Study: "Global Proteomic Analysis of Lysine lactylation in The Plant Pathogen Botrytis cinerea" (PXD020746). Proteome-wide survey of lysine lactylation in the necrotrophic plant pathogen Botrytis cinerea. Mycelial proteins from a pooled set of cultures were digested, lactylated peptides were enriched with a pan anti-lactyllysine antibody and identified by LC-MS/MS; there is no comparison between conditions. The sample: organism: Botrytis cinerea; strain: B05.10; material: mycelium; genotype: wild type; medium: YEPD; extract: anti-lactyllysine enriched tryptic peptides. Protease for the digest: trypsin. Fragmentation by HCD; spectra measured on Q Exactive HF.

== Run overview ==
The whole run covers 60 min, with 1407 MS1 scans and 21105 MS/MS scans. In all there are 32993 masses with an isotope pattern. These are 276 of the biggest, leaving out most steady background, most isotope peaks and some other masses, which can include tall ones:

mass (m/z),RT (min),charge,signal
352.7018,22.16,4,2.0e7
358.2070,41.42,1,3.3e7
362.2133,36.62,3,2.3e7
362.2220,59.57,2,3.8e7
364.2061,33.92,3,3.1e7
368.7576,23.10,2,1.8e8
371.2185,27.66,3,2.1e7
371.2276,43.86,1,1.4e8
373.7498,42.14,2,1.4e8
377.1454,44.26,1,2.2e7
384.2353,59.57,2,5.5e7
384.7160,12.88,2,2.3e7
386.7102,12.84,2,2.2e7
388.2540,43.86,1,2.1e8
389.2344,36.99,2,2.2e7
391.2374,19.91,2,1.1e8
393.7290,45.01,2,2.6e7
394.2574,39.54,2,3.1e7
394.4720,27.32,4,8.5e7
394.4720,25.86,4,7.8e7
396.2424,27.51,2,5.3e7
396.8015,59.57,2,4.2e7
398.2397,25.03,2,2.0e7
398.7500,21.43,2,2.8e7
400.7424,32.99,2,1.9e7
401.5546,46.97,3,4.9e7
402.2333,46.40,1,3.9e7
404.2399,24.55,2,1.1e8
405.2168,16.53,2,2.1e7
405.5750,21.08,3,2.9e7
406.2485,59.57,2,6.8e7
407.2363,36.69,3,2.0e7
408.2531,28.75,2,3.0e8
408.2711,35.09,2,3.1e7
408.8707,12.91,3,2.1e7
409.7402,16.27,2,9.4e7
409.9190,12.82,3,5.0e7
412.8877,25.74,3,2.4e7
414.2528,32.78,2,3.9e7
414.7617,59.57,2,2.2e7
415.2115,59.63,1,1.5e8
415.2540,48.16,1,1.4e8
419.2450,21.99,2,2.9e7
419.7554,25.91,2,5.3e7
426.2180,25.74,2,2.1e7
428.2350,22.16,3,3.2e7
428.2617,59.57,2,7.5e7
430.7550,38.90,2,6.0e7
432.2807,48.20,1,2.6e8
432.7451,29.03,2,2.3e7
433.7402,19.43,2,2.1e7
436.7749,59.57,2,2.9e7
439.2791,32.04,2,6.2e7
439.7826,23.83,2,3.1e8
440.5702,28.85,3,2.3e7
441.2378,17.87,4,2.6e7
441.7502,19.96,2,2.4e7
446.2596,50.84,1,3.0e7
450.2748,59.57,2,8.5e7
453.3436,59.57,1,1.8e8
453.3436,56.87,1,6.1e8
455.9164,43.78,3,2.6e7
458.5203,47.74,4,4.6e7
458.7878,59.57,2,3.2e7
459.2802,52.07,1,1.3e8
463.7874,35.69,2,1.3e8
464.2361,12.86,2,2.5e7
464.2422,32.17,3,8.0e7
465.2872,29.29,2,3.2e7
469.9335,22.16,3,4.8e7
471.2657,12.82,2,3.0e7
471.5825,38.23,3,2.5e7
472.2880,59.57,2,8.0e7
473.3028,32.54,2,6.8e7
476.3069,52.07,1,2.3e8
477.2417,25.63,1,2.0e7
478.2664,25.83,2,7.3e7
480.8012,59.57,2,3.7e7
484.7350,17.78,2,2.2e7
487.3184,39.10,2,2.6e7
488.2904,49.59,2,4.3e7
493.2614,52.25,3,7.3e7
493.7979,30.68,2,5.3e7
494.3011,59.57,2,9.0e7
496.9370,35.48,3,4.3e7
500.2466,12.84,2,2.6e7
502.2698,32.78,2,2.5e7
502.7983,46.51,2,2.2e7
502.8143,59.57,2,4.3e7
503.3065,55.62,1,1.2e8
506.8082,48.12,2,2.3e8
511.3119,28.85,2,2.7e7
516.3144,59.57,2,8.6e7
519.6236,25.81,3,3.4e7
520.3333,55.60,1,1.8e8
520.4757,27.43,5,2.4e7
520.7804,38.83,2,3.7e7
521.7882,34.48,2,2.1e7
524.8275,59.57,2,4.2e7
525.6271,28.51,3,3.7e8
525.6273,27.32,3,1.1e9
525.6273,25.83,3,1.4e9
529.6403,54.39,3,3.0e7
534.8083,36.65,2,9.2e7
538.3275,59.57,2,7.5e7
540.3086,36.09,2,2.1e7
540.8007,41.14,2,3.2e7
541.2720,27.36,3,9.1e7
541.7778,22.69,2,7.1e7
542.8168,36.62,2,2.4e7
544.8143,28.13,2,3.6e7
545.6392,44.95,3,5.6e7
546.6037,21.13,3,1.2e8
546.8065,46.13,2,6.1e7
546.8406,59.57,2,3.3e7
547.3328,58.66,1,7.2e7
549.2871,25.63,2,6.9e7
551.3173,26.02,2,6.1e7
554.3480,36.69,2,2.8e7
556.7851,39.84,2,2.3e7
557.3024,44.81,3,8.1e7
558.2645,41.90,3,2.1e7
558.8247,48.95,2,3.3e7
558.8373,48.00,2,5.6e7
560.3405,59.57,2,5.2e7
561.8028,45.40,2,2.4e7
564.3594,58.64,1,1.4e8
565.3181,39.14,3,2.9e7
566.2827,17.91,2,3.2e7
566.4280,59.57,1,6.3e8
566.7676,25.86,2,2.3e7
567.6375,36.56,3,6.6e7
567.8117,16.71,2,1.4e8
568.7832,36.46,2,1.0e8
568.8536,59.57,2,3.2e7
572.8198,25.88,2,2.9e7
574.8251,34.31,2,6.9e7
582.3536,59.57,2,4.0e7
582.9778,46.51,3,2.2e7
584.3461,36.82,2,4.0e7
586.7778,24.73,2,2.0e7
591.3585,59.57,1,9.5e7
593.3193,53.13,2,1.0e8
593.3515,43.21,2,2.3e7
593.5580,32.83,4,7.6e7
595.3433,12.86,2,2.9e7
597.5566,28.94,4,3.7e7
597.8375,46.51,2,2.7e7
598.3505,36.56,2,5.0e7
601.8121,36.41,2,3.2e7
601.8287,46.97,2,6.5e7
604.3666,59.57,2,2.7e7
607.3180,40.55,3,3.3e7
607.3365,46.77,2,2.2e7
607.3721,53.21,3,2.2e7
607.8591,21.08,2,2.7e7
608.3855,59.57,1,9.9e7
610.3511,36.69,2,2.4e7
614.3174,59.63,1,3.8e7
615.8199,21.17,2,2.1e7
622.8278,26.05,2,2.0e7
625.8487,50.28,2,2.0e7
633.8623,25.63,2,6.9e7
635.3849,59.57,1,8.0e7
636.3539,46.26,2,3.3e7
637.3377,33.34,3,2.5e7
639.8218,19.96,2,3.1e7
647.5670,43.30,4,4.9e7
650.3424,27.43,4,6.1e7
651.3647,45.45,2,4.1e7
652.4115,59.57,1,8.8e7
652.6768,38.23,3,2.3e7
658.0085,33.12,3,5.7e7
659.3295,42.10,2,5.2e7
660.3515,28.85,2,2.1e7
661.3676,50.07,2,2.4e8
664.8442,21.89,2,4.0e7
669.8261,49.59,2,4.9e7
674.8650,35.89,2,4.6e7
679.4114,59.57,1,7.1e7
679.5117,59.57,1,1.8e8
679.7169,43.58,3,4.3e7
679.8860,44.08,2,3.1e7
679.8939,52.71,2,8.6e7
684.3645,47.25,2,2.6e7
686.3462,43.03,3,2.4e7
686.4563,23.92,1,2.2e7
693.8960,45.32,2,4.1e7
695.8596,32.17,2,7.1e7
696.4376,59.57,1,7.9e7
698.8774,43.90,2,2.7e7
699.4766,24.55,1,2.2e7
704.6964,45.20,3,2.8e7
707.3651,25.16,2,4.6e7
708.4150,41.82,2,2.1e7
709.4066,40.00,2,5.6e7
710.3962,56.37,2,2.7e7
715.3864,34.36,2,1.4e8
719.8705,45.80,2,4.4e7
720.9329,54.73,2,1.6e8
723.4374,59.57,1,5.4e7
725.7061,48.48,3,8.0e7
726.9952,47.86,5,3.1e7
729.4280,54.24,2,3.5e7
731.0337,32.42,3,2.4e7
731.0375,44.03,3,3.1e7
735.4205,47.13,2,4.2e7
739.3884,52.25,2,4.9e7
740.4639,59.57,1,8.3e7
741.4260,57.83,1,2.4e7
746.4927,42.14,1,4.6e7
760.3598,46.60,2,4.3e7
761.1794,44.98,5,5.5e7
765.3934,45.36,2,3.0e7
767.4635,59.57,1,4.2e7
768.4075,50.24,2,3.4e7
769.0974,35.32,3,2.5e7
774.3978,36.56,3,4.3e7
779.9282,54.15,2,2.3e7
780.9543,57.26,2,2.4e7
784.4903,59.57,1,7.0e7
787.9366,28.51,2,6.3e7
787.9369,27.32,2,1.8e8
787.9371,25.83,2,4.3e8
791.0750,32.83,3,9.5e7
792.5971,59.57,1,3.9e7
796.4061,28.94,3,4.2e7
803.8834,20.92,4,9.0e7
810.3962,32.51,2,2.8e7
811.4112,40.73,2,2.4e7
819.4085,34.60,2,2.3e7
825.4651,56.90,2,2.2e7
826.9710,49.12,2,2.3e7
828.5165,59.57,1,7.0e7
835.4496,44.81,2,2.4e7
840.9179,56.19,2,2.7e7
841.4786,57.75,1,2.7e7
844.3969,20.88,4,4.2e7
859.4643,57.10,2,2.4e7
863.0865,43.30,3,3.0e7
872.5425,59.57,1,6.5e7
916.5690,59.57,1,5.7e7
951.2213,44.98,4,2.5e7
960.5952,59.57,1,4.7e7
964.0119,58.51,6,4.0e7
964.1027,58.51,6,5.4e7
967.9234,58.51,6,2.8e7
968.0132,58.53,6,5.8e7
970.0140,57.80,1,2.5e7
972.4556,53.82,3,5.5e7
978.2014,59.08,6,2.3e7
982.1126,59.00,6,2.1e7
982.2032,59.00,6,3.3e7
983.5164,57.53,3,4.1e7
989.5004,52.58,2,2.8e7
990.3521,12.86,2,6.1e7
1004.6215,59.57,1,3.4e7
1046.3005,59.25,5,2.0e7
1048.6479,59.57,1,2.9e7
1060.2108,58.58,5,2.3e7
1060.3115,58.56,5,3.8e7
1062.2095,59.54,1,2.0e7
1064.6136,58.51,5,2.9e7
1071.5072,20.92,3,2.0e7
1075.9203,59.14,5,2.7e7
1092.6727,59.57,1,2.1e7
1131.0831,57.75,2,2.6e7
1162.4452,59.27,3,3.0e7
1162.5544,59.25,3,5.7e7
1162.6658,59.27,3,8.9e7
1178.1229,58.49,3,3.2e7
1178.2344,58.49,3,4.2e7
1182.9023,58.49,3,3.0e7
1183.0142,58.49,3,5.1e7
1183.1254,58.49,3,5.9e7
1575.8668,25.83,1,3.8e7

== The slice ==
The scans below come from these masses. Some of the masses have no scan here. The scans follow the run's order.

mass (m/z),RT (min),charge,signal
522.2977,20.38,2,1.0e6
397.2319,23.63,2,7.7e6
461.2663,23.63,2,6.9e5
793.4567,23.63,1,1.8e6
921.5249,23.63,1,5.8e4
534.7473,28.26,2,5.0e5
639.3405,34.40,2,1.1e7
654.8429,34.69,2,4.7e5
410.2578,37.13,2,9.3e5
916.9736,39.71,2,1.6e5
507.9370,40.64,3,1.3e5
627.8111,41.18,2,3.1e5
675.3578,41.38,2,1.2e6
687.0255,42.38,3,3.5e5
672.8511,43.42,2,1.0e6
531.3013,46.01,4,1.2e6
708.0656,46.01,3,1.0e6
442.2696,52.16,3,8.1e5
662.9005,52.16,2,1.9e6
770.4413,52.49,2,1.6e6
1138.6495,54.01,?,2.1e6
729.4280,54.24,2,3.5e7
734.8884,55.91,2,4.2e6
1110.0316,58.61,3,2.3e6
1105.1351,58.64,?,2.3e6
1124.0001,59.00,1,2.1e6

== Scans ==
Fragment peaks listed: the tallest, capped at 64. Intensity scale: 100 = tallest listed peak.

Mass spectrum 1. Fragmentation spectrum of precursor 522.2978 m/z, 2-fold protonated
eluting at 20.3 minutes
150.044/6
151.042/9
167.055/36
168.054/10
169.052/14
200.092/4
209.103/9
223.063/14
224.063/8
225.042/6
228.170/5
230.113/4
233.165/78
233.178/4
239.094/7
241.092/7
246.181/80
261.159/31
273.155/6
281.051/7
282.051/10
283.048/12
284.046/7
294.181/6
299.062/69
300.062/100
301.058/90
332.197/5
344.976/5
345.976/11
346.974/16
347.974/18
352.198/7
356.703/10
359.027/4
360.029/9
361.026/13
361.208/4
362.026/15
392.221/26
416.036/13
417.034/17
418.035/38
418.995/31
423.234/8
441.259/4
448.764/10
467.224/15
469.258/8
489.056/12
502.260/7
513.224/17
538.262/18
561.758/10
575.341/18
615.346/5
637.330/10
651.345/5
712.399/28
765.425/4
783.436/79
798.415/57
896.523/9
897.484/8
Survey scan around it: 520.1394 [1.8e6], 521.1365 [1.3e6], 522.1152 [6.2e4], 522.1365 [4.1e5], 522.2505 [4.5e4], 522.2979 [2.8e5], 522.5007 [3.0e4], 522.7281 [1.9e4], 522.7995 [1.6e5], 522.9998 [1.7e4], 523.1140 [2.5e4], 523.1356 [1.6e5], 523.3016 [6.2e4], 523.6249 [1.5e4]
Annotated peaks:
246.181	y2 +VK
361.208	y3 +D
575.341	y4 +K[+86.0368]
712.399	y5 +H
356.703	y5 2+
783.436	y6 +A
392.221	y6 2+
896.523	y7 +L
448.764	y7 2+
261.159	b2 +FL
332.197	b3 +A
469.258	b4 +H
798.415	b6 +K[+86.0368]D
897.484	b7 +V
228.170	y2-H2O
765.425	y6-H2O
233.165	a2
441.259	a4
423.234	int(AHK[+86.0368])
467.224	int(HK[+86.0368]D)
538.262	int(AHK[+86.0368]D)
Proposed sequence: FLAHK[+86.0368]DVK (probable)

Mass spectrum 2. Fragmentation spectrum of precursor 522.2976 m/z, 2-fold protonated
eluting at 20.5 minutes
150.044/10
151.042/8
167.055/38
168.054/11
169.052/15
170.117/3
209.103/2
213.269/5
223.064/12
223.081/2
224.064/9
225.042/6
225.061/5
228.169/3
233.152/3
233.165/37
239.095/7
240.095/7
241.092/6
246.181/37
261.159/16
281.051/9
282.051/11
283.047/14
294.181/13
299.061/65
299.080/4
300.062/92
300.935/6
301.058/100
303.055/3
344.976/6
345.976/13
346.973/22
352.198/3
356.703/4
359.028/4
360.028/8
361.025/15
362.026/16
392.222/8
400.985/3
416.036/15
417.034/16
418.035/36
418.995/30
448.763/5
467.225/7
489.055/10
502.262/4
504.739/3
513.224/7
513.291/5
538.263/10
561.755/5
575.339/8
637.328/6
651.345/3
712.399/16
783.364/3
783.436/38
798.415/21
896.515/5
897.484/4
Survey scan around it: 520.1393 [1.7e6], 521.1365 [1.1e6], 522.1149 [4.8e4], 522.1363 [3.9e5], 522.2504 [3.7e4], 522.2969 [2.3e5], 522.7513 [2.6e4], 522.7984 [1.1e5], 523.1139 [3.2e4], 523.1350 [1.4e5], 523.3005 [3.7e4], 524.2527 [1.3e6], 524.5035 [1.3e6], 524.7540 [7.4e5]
The same precursor as scan 1 and at about the same time. The peaks in common include that scan's y2, y4, y5, y5 2+, y6, y6 2+, y7 and y7 2+.
Annotated peaks:
246.181	y2 +VK
575.339	y4 +K[+86.0368]D
712.399	y5 +H
356.703	y5 2+
783.436	y6 +A
392.222	y6 2+
896.515	y7 +L
448.763	y7 2+
261.159	b2 +FL
798.415	b6
897.484	b7 +V
228.169	y2-H2O
233.165	a2
513.291	precursor-H2O 2+
467.225	int(HK[+86.0368]D)
538.263	int(AHK[+86.0368]D)
Proposed sequence: FLAHK[+86.0368]DVK (probable)

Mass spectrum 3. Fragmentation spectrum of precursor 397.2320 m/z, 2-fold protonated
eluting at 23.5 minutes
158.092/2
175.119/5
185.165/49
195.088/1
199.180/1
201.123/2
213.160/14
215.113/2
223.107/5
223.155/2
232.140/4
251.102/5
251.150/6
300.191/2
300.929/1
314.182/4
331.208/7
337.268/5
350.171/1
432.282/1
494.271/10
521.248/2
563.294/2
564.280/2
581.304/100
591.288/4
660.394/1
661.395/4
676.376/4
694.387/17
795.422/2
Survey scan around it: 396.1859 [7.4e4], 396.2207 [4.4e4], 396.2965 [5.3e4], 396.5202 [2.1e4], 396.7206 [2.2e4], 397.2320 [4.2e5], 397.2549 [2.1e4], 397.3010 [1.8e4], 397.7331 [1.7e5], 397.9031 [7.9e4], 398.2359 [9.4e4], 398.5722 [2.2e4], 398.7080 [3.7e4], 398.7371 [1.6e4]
Annotated peaks:
175.119	y1 +R
232.140	y2 +G
331.208	y3 +V
494.271	y4 +Y
581.304	y5 +S
694.387	y6 +L
213.160	b2 +VL
300.191	b3 +S
158.092	y1-NH3
215.113	y2-NH3
314.182	y3-NH3
563.294	y5-H2O
564.280	y5-NH3
676.376	y6-H2O
185.165	a2
201.123	int(LS)
223.107	int(SY-CO)
251.102	int(SY)
350.171	int(SYV)
Proposed sequence: VLSYVGR (secure)

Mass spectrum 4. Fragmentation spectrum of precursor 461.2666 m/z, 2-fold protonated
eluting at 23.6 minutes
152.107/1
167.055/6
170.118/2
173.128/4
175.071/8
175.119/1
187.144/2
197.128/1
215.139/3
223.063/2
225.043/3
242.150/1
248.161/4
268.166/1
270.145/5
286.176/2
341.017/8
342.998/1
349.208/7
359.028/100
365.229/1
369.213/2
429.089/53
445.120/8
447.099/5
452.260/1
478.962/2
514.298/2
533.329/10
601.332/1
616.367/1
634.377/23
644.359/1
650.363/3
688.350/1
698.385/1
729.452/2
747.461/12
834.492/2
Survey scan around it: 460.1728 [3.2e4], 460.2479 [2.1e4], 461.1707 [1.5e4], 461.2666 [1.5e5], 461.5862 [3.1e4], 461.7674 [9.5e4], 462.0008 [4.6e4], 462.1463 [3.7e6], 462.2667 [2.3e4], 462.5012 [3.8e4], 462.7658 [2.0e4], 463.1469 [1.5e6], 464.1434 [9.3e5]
Annotated peaks:
248.161	y2 +TK
349.208	y3 +T
533.329	y5 +AI
634.377	y6 +T
747.461	y7 +L
834.492	y8 +S
175.071	b2 +SS
616.367	y6-H2O
729.452	y7-H2O
365.229	y7-H2O 2+
270.145	b3-H2O
452.260	precursor-H2O 2+
268.166	int(LTA-H2O)
286.176	int(LTA)
Proposed sequence: SSLTAITTK (secure)

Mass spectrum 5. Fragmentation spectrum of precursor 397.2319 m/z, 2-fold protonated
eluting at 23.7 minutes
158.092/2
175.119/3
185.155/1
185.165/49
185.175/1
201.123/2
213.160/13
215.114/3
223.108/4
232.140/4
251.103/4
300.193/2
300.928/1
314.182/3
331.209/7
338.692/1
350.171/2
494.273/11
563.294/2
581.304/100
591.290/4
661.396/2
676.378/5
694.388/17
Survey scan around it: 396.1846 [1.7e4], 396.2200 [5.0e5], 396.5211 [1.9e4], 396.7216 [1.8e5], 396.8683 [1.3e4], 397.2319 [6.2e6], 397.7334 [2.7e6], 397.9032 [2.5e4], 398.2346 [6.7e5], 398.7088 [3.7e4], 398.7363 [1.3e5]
The same precursor as scan 3 and at about the same time. Recurring here: scan 3's b2, b3, y1, y2, y3, y4, y5 and y6.
Annotated peaks:
175.119	y1 +R
232.140	y2 +G
331.209	y3 +V
494.273	y4 +Y
581.304	y5 +S
694.388	y6 +L
213.160	b2 +VL
300.193	b3 +S
158.092	y1-NH3
215.114	y2-NH3
314.182	y3-NH3
563.294	y5-H2O
676.378	y6-H2O
338.692	y6-H2O 2+
185.165	a2
201.123	int(LS)
223.108	int(SY-CO)
251.103	int(SY)
350.171	int(SYV)
Proposed sequence: VLSYVGR (secure)

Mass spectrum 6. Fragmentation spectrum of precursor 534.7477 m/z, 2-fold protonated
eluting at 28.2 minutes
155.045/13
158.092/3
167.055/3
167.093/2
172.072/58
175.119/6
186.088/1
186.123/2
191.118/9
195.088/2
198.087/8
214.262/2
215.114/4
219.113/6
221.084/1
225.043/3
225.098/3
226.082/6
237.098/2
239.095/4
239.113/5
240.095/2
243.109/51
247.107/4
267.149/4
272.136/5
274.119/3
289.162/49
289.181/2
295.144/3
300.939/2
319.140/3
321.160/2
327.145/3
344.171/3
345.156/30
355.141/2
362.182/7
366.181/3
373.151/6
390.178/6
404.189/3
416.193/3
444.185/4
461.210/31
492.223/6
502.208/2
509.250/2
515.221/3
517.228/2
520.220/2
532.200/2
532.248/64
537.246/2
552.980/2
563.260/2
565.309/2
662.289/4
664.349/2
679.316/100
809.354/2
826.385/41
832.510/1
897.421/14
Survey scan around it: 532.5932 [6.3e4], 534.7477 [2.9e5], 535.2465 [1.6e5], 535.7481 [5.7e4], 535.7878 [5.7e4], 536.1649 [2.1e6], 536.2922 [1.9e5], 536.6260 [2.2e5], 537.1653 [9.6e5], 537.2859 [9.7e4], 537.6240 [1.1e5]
Annotated peaks:
175.119	y1 +R
289.162	y2 +N
404.189	y3 +D
461.210	y4 +G
532.248	y5 +A
679.316	y6 +F
826.385	y7 +F
897.421	y8 +A
172.072	b2 +GN
243.109	b3 +A
390.178	b4 +F
537.246	b5 +F
158.092	y1-NH3
272.136	y2-NH3
444.185	y4-NH3
515.221	y5-NH3
662.289	y6-NH3
809.354	y7-NH3
155.045	b2-NH3
225.098	b3-H2O
226.082	b3-NH3
373.151	b4-NH3
520.220	b5-NH3
215.114	a3
362.182	a4
509.250	a5
186.088	int(NA)
191.118	int(AF-CO)
219.113	int(AF)
267.149	int(FF-CO)
295.144	int(FF)
366.181	int(AFF)
Proposed sequence: GNAFFAGDNR (secure)

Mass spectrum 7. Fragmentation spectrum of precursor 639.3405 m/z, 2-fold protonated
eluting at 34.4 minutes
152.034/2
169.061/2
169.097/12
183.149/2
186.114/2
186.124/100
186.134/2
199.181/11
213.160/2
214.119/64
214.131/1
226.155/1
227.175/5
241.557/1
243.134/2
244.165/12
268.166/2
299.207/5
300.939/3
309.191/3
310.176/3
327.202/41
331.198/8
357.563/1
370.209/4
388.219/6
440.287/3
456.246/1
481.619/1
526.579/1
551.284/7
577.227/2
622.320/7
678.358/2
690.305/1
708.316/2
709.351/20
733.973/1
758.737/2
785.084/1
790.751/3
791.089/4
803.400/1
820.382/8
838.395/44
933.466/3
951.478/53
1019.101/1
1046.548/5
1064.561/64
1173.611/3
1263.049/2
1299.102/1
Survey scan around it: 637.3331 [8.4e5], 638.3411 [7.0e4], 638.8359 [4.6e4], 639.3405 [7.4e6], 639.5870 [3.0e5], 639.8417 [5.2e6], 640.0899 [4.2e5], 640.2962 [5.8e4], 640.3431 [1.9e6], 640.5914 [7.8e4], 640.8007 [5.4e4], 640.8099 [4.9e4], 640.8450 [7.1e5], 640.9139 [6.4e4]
Annotated peaks:
244.165	y2 +PK
331.198	y3 +S
388.219	y4 +G
622.320	y6 +SF
709.351	y7 +S
838.395	y8 +E
951.478	y9 +I
1064.561	y10 +L
214.119	b2 +NV
327.202	b3 +L
440.287	b4 +I
226.155	y2-H2O
370.209	y4-H2O
820.382	y8-H2O
933.466	y9-H2O
1046.548	y10-H2O
309.191	b3-H2O
310.176	b3-NH3
186.124	a2
299.207	a3
199.181	int(LI-CO)
213.160	int(VL)
227.175	int(LI)
243.134	int(IE)
Proposed sequence: NVLIESSFGSPK (uncertain); else NVLIESAYGSPK (uncertain)

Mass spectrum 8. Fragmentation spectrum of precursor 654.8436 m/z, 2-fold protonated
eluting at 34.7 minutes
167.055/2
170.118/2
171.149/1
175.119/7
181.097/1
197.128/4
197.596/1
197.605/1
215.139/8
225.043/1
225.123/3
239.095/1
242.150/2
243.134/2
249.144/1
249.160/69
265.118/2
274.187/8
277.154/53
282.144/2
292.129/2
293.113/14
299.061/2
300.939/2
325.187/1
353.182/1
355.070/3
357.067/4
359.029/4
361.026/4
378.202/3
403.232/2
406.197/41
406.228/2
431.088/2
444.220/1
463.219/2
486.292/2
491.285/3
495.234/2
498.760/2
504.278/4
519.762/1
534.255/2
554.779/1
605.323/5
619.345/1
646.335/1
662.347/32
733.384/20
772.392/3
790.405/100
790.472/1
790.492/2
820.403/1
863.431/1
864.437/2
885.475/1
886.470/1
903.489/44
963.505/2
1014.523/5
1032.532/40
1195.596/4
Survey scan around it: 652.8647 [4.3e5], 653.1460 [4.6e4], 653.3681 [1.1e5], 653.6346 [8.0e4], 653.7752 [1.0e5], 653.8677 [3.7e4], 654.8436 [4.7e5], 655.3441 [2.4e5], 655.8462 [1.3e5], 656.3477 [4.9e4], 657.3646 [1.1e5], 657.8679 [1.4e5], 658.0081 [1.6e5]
Annotated peaks:
175.119	y1 +R
274.187	y2 +V
403.232	y3 +E
504.278	y4 +T
605.323	y5 +T
662.347	y6 +G
733.384	y7 +A
790.405	y8 +G
903.489	y9 +I
1032.532	y10 +E
1195.596	y11 +Y
277.154	b2 +LY
406.197	b3 +E
772.392	y8-H2O
885.475	y9-H2O
886.470	y9-NH3
1014.523	y10-H2O
249.160	a2
378.202	a3
646.335	precursor-NH3 2+
215.139	int(EI-CO)
225.123	int(EI-H2O)
242.150	int(IGA)
243.134	int(EI)
265.118	int(YE-CO)
293.113	int(YE)
463.219	int(YEIG)
Proposed sequence: LYEIGAGTTEVR (secure)

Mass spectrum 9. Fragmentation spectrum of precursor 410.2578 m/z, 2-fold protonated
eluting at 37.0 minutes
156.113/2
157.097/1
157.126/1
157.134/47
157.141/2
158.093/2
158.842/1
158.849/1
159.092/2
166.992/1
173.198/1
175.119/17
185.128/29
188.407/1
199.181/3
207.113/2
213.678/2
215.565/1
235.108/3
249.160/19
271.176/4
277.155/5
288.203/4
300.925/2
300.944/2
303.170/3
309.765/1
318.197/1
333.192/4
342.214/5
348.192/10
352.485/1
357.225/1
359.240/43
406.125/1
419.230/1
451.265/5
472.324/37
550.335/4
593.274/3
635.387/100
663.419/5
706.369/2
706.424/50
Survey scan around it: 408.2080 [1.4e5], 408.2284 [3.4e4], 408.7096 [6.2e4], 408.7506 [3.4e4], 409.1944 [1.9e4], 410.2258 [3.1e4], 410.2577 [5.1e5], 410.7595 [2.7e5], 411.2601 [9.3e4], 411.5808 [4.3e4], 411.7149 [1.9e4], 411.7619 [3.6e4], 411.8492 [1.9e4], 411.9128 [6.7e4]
Annotated peaks:
175.119	y1 +R
288.203	y2 +L
359.240	y3 +A
472.324	y4 +I
635.387	y5 +Y
318.197	y5 2+
706.424	y6 +A
185.128	b2 +LA
348.192	b3 +Y
158.093	y1-NH3
271.176	y2-NH3
342.214	y3-NH3
157.134	a2
207.113	int(AY-CO)
235.108	int(AY)
249.160	int(YI-CO)
277.155	int(YI)
419.230	int(AYIA)
Proposed sequence: LAYIALR (uncertain); else IAYLALR (uncertain)

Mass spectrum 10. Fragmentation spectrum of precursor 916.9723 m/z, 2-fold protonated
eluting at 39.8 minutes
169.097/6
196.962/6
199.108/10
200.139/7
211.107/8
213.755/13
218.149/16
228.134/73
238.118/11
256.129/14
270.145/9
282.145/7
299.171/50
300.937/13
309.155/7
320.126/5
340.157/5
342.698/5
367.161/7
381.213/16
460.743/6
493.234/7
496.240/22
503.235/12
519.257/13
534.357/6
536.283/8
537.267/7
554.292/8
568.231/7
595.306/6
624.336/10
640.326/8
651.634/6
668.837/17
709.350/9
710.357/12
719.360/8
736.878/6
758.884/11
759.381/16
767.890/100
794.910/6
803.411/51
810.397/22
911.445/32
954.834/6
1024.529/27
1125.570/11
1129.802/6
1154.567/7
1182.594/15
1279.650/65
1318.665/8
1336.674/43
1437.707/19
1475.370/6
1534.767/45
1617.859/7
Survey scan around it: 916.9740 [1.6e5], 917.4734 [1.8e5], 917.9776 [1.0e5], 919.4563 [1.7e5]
Annotated peaks:
218.149	y2 +AK
381.213	y3 +Y
496.240	y4 +D
595.306	y5 +V
709.350	y6 +N
810.397	y7 +T
911.445	y8 +T
1024.529	y9 +L
1125.570	y10 +T
1182.594	y11 +G
1279.650	y12 +P
640.326	y12 2+
1336.674	y13 +G
668.837	y13 2+
1437.707	y14 +T
719.360	y14 2+
1534.767	y15 +P
767.890	y15 2+
803.411	y16 2+ +A
228.134	b2 +LN
299.171	b3 +A
554.292	b6 +PTG
1318.665	y13-H2O
710.357	y14-H2O 2+
758.884	y15-H2O 2+
759.381	y15-NH3 2+
211.107	b2-NH3
282.145	b3-NH3
536.283	b6-H2O
537.267	b6-NH3
200.139	a2
169.097	int(AP)
199.108	int(PT)
238.118	int(PTG-H2O)
256.129	int(PTG)
270.145	int(APT)
Proposed sequence: LNAPTGPGTLTTNVDYAK (secure)

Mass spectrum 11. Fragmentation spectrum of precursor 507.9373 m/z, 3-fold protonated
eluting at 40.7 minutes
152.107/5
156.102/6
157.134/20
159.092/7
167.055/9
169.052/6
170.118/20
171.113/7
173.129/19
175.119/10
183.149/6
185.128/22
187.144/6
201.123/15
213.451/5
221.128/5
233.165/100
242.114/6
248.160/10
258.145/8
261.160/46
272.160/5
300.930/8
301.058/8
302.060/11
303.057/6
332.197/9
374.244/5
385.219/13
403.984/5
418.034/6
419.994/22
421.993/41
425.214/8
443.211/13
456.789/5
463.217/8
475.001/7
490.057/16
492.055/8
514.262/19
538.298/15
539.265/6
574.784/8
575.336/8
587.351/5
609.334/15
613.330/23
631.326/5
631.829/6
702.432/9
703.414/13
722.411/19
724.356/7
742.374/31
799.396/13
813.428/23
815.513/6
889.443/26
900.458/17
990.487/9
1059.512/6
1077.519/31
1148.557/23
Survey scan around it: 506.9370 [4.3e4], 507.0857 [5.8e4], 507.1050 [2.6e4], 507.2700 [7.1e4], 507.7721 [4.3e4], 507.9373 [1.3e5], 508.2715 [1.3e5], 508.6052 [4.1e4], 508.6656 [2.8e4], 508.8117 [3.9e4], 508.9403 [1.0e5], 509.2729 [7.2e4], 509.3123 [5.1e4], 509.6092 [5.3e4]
Annotated peaks:
248.160	y2 +TK
385.219	y3 +H
514.262	y4 +E
613.330	y5 +V
742.374	y6 +E
889.443	y7 +F
990.487	y8 +T
1077.519	y9 +S
539.265	y9 2+
1148.557	y10 +A
574.784	y10 2+
631.326	y11 2+ +L
261.160	b2 +IF
374.244	b3 +L
724.356	y6-H2O
1059.512	y9-H2O
233.165	a2
157.134	int(LA-CO)
185.128	int(LA)
272.160	int(LAS)
332.197	int(FLA)
631.829	y11 2+ iso1
Proposed sequence: IFLASTFEVEHTK (secure)
Apparently also in the isolation window: LSGFALYSR (2+), giving y1 175.119, b2 201.123, b3 258.145, y3 425.214, y4 538.298, y5 609.334, y7 813.428, y8 900.458

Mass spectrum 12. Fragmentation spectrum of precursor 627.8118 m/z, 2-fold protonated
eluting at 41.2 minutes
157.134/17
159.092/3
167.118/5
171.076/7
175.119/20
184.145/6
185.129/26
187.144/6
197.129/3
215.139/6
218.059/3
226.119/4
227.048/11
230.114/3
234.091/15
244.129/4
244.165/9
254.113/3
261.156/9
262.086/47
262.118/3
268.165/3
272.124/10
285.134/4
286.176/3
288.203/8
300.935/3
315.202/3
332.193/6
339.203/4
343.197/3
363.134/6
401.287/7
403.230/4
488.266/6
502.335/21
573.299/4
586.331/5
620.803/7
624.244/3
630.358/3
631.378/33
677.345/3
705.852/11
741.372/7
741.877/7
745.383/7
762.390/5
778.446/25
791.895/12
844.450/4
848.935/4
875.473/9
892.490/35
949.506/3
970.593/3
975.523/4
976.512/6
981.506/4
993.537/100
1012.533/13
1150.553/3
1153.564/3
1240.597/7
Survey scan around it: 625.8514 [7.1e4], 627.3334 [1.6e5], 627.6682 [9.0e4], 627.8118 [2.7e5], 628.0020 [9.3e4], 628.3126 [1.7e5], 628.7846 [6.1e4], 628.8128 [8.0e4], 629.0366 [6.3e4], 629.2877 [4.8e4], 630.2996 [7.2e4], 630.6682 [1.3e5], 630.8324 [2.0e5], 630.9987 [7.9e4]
Annotated peaks:
175.119	y1 +R
288.203	y2 +I
401.287	y3 +L
502.335	y4 +T
631.378	y5 +E
778.446	y6 +F
892.490	y7 +N
993.537	y8 +T
1153.564	y9 +C[+57.0215]
262.086	b2 +TC[+57.0215]
363.134	b3 +T
624.244	b5 +NF
975.523	y8-H2O
976.512	y8-NH3
488.266	y8-H2O 2+
234.091	a2
187.144	int(TL-CO)
197.129	int(TL-H2O)
215.139	int(TL)
262.118	int(NF)
Proposed sequence: TC[+57.0215]TNFETLIR (secure)
Apparently also in the isolation window: IAITAGIGSDHVDLNAANK (3+), giving b2 185.129, y2 261.156, y3 332.193, y4 403.230, y6 630.358, y7 745.383, y8 844.450, y9 981.506, y12 1240.597

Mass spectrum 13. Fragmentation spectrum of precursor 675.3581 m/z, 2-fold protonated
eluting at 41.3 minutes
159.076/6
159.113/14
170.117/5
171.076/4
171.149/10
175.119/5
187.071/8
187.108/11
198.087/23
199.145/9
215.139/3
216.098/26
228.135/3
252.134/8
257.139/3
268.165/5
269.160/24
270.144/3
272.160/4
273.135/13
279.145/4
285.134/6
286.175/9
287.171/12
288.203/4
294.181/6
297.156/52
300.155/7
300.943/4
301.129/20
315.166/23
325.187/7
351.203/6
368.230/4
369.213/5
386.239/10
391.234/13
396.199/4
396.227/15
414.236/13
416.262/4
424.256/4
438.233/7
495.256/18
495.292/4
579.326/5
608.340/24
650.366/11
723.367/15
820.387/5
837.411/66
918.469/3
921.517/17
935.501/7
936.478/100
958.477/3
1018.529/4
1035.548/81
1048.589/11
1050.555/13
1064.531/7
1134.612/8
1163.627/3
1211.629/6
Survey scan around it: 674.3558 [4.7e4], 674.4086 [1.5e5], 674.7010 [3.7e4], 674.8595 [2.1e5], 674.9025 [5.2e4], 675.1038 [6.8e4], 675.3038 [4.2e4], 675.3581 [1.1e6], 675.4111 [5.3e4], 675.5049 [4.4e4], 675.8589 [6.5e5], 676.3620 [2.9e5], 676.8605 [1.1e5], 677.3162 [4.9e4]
Annotated peaks:
294.181	y2 +FK
438.233	y4 +GS
495.256	y5 +G
608.340	y6 +L
723.367	y7 +D
837.411	y8 +N
936.478	y9 +V
1035.548	y10 +V
1134.612	y11 +V
216.098	b3 +GAS
315.166	b4 +V
414.236	b5 +V
820.387	y8-NH3
918.469	y9-H2O
1018.529	y10-NH3
198.087	b3-H2O
297.156	b4-H2O
396.227	b5-H2O
495.292	b6-H2O
287.171	a4
386.239	a5
159.076	int(AS)
159.113	int(SV-CO)
171.149	int(VV-CO)
187.108	int(SV)
199.145	int(VV)
228.135	int(LGG)
268.165	int(SVV-H2O)
286.175	int(SVV)
Proposed sequence: GASVVVNDLGGSFK (secure)

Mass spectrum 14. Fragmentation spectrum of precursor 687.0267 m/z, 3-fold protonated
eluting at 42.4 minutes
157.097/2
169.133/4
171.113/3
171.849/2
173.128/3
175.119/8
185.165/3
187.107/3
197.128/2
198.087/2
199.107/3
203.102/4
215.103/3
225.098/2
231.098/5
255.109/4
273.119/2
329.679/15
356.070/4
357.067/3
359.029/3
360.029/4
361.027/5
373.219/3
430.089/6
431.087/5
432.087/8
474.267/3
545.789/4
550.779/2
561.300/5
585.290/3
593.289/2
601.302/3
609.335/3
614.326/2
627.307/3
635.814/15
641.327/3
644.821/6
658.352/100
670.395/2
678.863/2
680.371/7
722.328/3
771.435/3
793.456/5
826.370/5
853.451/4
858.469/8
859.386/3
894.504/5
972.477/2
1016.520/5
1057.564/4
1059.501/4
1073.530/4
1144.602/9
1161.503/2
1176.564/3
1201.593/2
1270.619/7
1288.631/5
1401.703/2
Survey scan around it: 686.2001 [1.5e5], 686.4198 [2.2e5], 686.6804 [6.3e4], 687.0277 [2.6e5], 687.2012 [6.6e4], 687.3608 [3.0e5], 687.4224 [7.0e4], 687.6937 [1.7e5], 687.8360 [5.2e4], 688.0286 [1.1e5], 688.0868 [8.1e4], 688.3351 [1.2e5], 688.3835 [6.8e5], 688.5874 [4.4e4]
Annotated peaks:
175.119	y1 +R
373.219	y3 +PT
474.267	y4 +T
561.300	y5 +S
658.352	y6 +P
329.679	y6 2+
771.435	y7 +I
858.469	y8 +S
199.107	b2 +TP
853.451	b8
1016.520	b9 +Y
1073.530	b10 +G
1201.593	b11 +Q
601.302	b11 2+
1288.631	b12 +S
644.821	b12 2+
1401.703	b13 +I
641.327	y6-NH3
1270.619	b12-H2O
635.814	b12-H2O 2+
171.113	a2
225.098	int(HS)
255.109	int(GQS-H2O)
273.119	int(GQS)
Proposed sequence: TPGILHSFYGQSIPSTPTR (secure)

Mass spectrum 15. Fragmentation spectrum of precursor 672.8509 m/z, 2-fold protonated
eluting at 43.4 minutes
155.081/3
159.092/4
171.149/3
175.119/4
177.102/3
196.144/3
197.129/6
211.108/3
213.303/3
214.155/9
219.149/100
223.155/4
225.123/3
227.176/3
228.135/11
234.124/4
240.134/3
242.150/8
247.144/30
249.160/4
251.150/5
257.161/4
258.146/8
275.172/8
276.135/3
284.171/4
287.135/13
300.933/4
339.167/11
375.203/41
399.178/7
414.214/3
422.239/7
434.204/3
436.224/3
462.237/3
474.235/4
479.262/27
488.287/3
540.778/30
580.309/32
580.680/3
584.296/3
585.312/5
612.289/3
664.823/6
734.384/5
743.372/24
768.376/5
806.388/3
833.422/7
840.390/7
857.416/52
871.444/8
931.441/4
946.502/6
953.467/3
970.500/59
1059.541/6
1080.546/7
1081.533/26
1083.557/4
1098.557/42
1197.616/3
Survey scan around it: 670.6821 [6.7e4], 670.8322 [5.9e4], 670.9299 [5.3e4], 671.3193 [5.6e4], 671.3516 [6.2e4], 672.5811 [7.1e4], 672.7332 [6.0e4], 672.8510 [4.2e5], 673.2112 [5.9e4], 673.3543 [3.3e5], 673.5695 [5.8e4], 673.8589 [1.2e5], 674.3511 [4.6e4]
Annotated peaks:
275.172	y2 +QK
422.239	y3 +F
479.262	y4 +G
580.309	y5 +T
743.372	y6 +Y
857.416	y7 +N
970.500	y8 +L
1098.557	y9 +Q
247.144	b2 +FV
375.203	b3 +Q
488.287	b4 +L
257.161	y2-H2O
258.146	y2-NH3
462.237	y4-NH3
840.390	y7-NH3
953.467	y8-NH3
1080.546	y9-H2O
1081.533	y9-NH3
540.778	y9-H2O 2+
219.149	a2
214.155	int(QL-CO)
228.135	int(VQ)
242.150	int(QL)
276.135	int(FQ)
434.204	int(TGFQ)
Proposed sequence: FVQLNYTGFQK (secure)

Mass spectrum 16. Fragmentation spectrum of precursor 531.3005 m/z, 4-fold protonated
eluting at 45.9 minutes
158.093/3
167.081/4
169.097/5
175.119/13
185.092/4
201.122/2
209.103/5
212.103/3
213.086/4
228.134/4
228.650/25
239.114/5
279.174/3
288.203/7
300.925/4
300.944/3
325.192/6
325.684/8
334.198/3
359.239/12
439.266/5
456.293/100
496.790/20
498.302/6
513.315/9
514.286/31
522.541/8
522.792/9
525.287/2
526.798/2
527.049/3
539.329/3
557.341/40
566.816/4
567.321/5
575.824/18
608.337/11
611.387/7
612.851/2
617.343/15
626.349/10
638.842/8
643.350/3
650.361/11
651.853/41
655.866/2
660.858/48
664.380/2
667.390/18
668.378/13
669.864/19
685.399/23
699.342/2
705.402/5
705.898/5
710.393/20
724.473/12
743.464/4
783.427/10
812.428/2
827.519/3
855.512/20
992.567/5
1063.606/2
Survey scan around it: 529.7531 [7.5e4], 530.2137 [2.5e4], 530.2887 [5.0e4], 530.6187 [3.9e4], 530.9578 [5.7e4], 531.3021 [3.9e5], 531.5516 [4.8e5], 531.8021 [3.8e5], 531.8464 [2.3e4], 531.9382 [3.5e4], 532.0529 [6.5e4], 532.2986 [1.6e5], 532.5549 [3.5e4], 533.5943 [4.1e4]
Annotated peaks:
175.119	y1 +R
288.203	y2 +L
359.239	y3 +A
456.293	y4 +P
228.650	y4 2+
557.341	y5 +T
279.174	y5 2+
685.399	y6 +Q
498.302	b4
611.387	b5 +L
724.473	b6 +L
855.512	b7 +M
992.567	b8 +H
496.790	b8 2+
1063.606	b9 +A
575.824	b10 2+ +S
626.349	b11 2+ +T
669.864	b12 2+ +S
783.427	b14 2+ +VQ
158.093	y1-NH3
439.266	y4-NH3
539.329	y5-H2O
667.390	y6-H2O
668.378	y6-NH3
334.198	y6-H2O 2+
566.816	b10-H2O 2+
617.343	b11-H2O 2+
660.858	b12-H2O 2+
710.393	b13-H2O 2+
827.519	a7
526.798	precursor-H2O 4+
527.049	precursor-NH3 4+
169.097	int(PA)
209.103	int(HA)
228.134	int(VQ)
567.321	b10-H2O 2+ iso1
Proposed sequence: RLVELLMHASTSVQTPALR (secure)

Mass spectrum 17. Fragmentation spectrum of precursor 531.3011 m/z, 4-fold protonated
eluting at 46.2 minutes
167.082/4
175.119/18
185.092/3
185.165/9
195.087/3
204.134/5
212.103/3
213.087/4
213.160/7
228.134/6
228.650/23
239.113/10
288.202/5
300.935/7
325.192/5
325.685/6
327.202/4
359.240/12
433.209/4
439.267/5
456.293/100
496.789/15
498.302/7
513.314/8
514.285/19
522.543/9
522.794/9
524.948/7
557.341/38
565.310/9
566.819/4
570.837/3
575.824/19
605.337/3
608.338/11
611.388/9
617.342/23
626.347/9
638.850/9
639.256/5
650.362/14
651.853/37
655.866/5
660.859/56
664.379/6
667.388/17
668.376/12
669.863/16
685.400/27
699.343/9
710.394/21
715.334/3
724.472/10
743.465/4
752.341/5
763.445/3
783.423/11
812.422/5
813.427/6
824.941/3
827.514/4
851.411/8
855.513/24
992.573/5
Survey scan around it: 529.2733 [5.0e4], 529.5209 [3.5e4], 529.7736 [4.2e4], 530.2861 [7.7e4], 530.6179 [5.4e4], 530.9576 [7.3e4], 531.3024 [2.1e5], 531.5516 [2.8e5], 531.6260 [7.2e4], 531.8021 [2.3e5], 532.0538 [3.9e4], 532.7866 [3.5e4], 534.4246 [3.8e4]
The same precursor as scan 16 and at about the same time. The peaks in common include scan 16's b14 2+, y1, y2, y3, y4, y4 2+, y5 and y6.
Annotated peaks:
175.119	y1 +R
288.202	y2 +L
359.240	y3 +A
456.293	y4 +P
228.650	y4 2+
557.341	y5 +T
685.400	y6 +Q
498.302	b4
611.388	b5 +L
724.472	b6 +L
855.513	b7 +M
992.573	b8 +H
496.789	b8 2+
575.824	b10 2+ +AS
626.347	b11 2+ +T
669.863	b12 2+ +S
783.423	b14 2+ +VQ
439.267	y4-NH3
667.388	y6-H2O
668.376	y6-NH3
566.819	b10-H2O 2+
617.342	b11-H2O 2+
660.859	b12-H2O 2+
710.394	b13-H2O 2+
824.941	b15-H2O 2+
827.514	a7
185.165	int(LV-CO)
213.160	int(LV)
228.134	int(VQ)
Proposed sequence: RLVELLMHASTSVQTPALR (secure)

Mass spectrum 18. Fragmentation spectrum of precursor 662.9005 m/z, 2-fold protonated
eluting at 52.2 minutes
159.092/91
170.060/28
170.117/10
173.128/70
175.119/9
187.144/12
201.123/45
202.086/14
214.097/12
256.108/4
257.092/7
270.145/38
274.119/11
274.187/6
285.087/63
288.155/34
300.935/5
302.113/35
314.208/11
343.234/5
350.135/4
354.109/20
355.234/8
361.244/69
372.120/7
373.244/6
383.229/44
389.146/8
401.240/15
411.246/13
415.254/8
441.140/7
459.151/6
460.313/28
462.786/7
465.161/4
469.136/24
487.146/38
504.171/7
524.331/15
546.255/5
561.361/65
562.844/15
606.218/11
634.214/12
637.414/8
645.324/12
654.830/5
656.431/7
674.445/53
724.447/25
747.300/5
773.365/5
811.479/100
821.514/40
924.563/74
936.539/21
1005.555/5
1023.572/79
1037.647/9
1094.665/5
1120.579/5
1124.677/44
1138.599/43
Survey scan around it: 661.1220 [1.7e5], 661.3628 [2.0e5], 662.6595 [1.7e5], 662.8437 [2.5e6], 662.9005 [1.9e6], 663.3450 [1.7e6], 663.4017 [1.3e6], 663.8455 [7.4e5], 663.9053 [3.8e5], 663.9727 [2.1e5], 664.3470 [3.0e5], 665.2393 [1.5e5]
Annotated peaks:
175.119	y1 +R
274.187	y2 +V
411.246	y3 +H
524.331	y4 +L
637.414	y5 +I
724.447	y6 +S
811.479	y7 +S
924.563	y8 +I
462.786	y8 2+
1037.647	y9 +I
1124.677	y10 +S
562.844	y10 2+
201.123	b2 +SI
288.155	b3 +S
401.240	b4 +I
270.145	b3-H2O
383.229	b4-H2O
173.128	a2
373.244	a4
314.208	int(ISI)
Proposed sequence: SISIISSILHVR (secure)

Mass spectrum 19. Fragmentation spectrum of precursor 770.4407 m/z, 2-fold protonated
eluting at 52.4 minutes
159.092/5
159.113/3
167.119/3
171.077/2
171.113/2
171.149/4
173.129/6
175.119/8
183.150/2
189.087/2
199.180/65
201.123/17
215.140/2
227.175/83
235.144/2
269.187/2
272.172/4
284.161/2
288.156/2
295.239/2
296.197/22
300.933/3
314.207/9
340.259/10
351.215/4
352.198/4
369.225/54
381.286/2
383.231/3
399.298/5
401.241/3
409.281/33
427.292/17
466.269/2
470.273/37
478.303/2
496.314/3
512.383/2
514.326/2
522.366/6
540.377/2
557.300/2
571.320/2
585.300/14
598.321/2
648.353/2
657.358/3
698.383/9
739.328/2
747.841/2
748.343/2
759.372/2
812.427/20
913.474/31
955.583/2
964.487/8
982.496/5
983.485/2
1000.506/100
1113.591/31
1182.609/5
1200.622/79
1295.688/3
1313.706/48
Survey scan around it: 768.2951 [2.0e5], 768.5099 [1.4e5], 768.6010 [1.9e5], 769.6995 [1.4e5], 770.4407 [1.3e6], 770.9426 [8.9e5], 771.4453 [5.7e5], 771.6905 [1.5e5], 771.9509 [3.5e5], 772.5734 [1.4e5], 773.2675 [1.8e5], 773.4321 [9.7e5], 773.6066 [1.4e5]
Annotated peaks:
175.119	y1 +R
272.172	y2 +P
369.225	y3 +P
470.273	y4 +T
585.300	y5 +D
698.383	y6 +L
812.427	y7 +N
913.474	y8 +T
1000.506	y9 +S
1113.591	y10 +L
557.300	y10 2+
1200.622	y11 +S
1313.706	y12 +I
657.358	y12 2+
227.175	b2 +LI
340.259	b3 +I
427.292	b4 +S
540.377	b5 +L
955.583	b9
351.215	y3-H2O
352.198	y3-NH3
982.496	y9-H2O
983.485	y9-NH3
1182.609	y11-H2O
1295.688	y12-H2O
648.353	y12-H2O 2+
409.281	b4-H2O
522.366	b5-H2O
199.180	a2
399.298	a4
512.383	a5
171.077	int(ST-H2O)
173.129	int(IS-CO)
189.087	int(ST)
201.123	int(IS)
288.156	int(SLS)
296.197	int(IIS-H2O)
314.207	int(IIS)
401.241	int(ISLS)
Proposed sequence: LIISLSTNLDTPPR (secure)

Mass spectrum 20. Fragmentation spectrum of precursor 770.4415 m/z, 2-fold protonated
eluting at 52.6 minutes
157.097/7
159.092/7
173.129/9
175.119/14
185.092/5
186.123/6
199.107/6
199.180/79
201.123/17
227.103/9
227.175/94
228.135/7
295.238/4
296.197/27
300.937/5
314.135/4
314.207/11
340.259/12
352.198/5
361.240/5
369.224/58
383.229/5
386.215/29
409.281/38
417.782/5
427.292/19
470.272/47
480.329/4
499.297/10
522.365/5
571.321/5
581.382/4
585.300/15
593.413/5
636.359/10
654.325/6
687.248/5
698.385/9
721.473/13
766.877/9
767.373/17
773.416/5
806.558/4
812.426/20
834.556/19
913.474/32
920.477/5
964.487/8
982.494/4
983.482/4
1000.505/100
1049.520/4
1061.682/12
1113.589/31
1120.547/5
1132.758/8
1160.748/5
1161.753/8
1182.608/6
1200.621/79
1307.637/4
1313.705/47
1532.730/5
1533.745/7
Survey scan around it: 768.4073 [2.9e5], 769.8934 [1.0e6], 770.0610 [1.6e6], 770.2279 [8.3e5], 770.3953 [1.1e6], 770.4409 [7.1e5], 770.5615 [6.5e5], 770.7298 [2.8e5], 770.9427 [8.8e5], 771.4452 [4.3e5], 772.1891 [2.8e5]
The same precursor as scan 19 and at about the same time. Recurring here: that scan's y5, y6, y7, y8, y9, y10, y11 and y12.
Annotated peaks:
175.119	y1 +R
369.224	y3 +PP
470.272	y4 +T
585.300	y5 +D
698.385	y6 +L
812.426	y7 +N
913.474	y8 +T
1000.505	y9 +S
1113.589	y10 +L
1200.621	y11 +S
1313.705	y12 +I
227.175	b2 +LI
340.259	b3 +I
427.292	b4 +S
352.198	y3-NH3
982.494	y9-H2O
983.482	y9-NH3
1182.608	y11-H2O
409.281	b4-H2O
522.365	b5-H2O
199.180	a2
173.129	int(IS-CO)
199.107	int(TP)
201.123	int(IS)
228.135	int(NL)
296.197	int(IIS-H2O)
314.135	int(DTP)
314.207	int(IIS)
Proposed sequence: LIISLSTNLDTPPR (secure)

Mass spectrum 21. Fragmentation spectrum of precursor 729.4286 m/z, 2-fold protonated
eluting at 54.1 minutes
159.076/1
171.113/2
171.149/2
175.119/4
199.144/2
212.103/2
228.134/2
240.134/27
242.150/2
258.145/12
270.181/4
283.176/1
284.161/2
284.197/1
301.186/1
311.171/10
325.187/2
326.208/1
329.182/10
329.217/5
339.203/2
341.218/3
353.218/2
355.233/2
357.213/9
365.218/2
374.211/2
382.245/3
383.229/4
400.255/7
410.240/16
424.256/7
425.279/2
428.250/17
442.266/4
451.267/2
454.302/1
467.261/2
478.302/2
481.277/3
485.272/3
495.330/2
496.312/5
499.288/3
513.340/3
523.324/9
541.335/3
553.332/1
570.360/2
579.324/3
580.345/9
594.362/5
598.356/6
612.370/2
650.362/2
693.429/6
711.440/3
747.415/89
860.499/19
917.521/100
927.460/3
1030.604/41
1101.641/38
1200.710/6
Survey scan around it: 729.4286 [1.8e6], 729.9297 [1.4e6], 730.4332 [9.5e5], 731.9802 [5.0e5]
Annotated peaks:
175.119	y1 +R
451.267	y3 +YL
579.324	y5 +GA
650.362	y6 +A
747.415	y7 +P
374.211	y7 2+
860.499	y8 +L
917.521	y9 +G
1030.604	y10 +I
1101.641	y11 +A
1200.710	y12 +V
159.076	b2 +GT
258.145	b3 +V
357.213	b4 +V
428.250	b5 +A
541.335	b6 +I
598.356	b7 +G
711.440	b8 +L
240.134	b3-H2O
339.203	b4-H2O
410.240	b5-H2O
523.324	b6-H2O
580.345	b7-H2O
693.429	b8-H2O
329.217	a4
400.255	a5
513.340	a6
570.360	a7
171.113	int(VA)
171.149	int(VV-CO)
199.144	int(VV)
242.150	int(AIG)
270.181	int(VVA)
284.197	int(VAI)
341.218	int(VAIG)
355.233	int(AIGL)
Proposed sequence: GTVVAIGLPAGAYLR (secure)

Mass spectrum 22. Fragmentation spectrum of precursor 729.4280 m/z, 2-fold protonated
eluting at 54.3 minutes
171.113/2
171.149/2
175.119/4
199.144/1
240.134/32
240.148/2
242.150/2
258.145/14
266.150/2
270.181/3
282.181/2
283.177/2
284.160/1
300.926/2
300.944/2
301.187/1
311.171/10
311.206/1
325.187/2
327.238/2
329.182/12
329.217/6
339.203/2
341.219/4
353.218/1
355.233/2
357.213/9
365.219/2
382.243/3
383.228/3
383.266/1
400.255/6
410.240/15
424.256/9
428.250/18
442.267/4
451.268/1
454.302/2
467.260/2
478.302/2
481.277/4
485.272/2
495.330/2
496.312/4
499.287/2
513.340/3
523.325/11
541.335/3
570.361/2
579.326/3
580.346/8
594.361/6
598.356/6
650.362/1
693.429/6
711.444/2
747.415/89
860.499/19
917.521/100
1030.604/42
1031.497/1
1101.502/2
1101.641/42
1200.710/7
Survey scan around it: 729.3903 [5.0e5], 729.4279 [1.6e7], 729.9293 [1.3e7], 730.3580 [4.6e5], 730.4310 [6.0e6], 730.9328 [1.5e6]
Same precursor as scan 21 and at about the same time. Recurring here: scan 21's y5, y6, y7, y8, y9, y10, y11 and y12.
Annotated peaks:
175.119	y1 +R
451.268	y3 +YL
579.326	y5 +GA
650.362	y6 +A
747.415	y7 +P
860.499	y8 +L
917.521	y9 +G
1030.604	y10 +I
1101.641	y11 +A
1200.710	y12 +V
258.145	b3 +GTV
357.213	b4 +V
428.250	b5 +A
541.335	b6 +I
598.356	b7 +G
711.444	b8 +L
240.134	b3-H2O
339.203	b4-H2O
410.240	b5-H2O
523.325	b6-H2O
580.346	b7-H2O
693.429	b8-H2O
329.217	a4
400.255	a5
513.340	a6
570.361	a7
171.113	int(VA)
171.149	int(VV-CO)
199.144	int(VV)
242.150	int(AIG)
270.181	int(VVA)
282.181	int(LPA)
341.219	int(VAIG)
355.233	int(AIGL)
383.266	int(VVAI)
Proposed sequence: GTVVAIGLPAGAYLR (secure)

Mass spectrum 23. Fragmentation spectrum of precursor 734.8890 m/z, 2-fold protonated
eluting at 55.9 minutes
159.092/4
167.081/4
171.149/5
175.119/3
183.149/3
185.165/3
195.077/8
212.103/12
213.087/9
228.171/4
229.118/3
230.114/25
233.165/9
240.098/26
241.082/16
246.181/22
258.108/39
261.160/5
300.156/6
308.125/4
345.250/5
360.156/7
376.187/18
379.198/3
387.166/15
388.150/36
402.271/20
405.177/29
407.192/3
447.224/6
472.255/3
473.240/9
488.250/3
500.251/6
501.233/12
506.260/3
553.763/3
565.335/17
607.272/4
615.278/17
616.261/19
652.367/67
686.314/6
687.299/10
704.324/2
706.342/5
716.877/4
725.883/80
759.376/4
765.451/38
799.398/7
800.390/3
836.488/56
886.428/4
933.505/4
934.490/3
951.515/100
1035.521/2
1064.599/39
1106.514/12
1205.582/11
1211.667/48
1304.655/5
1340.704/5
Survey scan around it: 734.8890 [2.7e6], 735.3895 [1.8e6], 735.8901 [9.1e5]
Annotated peaks:
246.181	y2 +VK
345.250	y3 +V
402.271	y4 +G
565.335	y5 +Y
652.367	y6 +S
765.451	y7 +I
836.488	y8 +A
951.515	y9 +D
1064.599	y10 +L
1211.667	y11 +F
1340.704	y12 +E
258.108	b2 +QE
405.177	b3 +F
704.324	b6 +LDA
228.171	y2-H2O
933.505	y9-H2O
934.490	y9-NH3
240.098	b2-H2O
241.082	b2-NH3
387.166	b3-H2O
388.150	b3-NH3
500.251	b4-H2O
501.233	b4-NH3
615.278	b5-H2O
616.261	b5-NH3
686.314	b6-H2O
687.299	b6-NH3
799.398	b7-H2O
800.390	b7-NH3
886.428	b8-H2O
1106.514	b10-H2O
1205.582	b11-H2O
1304.655	b12-H2O
230.114	a2
725.883	precursor-H2O 2+
229.118	int(LD)
233.165	int(FL-CO)
261.160	int(FL)
300.156	int(LDA)
308.125	int(SYG)
376.187	int(FLD)
407.192	int(SYGV)
447.224	int(FLDA)
Proposed sequence: QEFLDAISYGVVK (secure)

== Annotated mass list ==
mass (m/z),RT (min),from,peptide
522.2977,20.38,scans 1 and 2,FLAHK[+86.0368]DVK
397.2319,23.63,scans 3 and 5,VLSYVGR
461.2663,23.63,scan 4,SSLTAITTK
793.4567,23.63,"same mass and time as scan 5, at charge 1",VLSYVGR
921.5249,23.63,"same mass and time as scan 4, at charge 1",SSLTAITTK
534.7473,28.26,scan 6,GNAFFAGDNR
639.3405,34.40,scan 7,NVLIESSFGSPK (only a guess)
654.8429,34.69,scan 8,LYEIGAGTTEVR
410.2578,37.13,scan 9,LAYIALR (I or L uncertain)
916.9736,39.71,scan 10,LNAPTGPGTLTTNVDYAK
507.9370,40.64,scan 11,IFLASTFEVEHTK
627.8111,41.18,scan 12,TC[+57.0215]TNFETLIR
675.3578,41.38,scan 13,GASVVVNDLGGSFK
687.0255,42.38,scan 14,TPGILHSFYGQSIPSTPTR
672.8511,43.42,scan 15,FVQLNYTGFQK
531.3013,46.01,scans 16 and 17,RLVELLMHASTSVQTPALR
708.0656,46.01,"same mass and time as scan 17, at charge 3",RLVELLMHASTSVQTPALR
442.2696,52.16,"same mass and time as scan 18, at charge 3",SISIISSILHVR
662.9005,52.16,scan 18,SISIISSILHVR
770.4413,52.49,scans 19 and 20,LIISLSTNLDTPPR
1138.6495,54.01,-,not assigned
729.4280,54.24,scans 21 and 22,GTVVAIGLPAGAYLR
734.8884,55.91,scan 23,QEFLDAISYGVVK
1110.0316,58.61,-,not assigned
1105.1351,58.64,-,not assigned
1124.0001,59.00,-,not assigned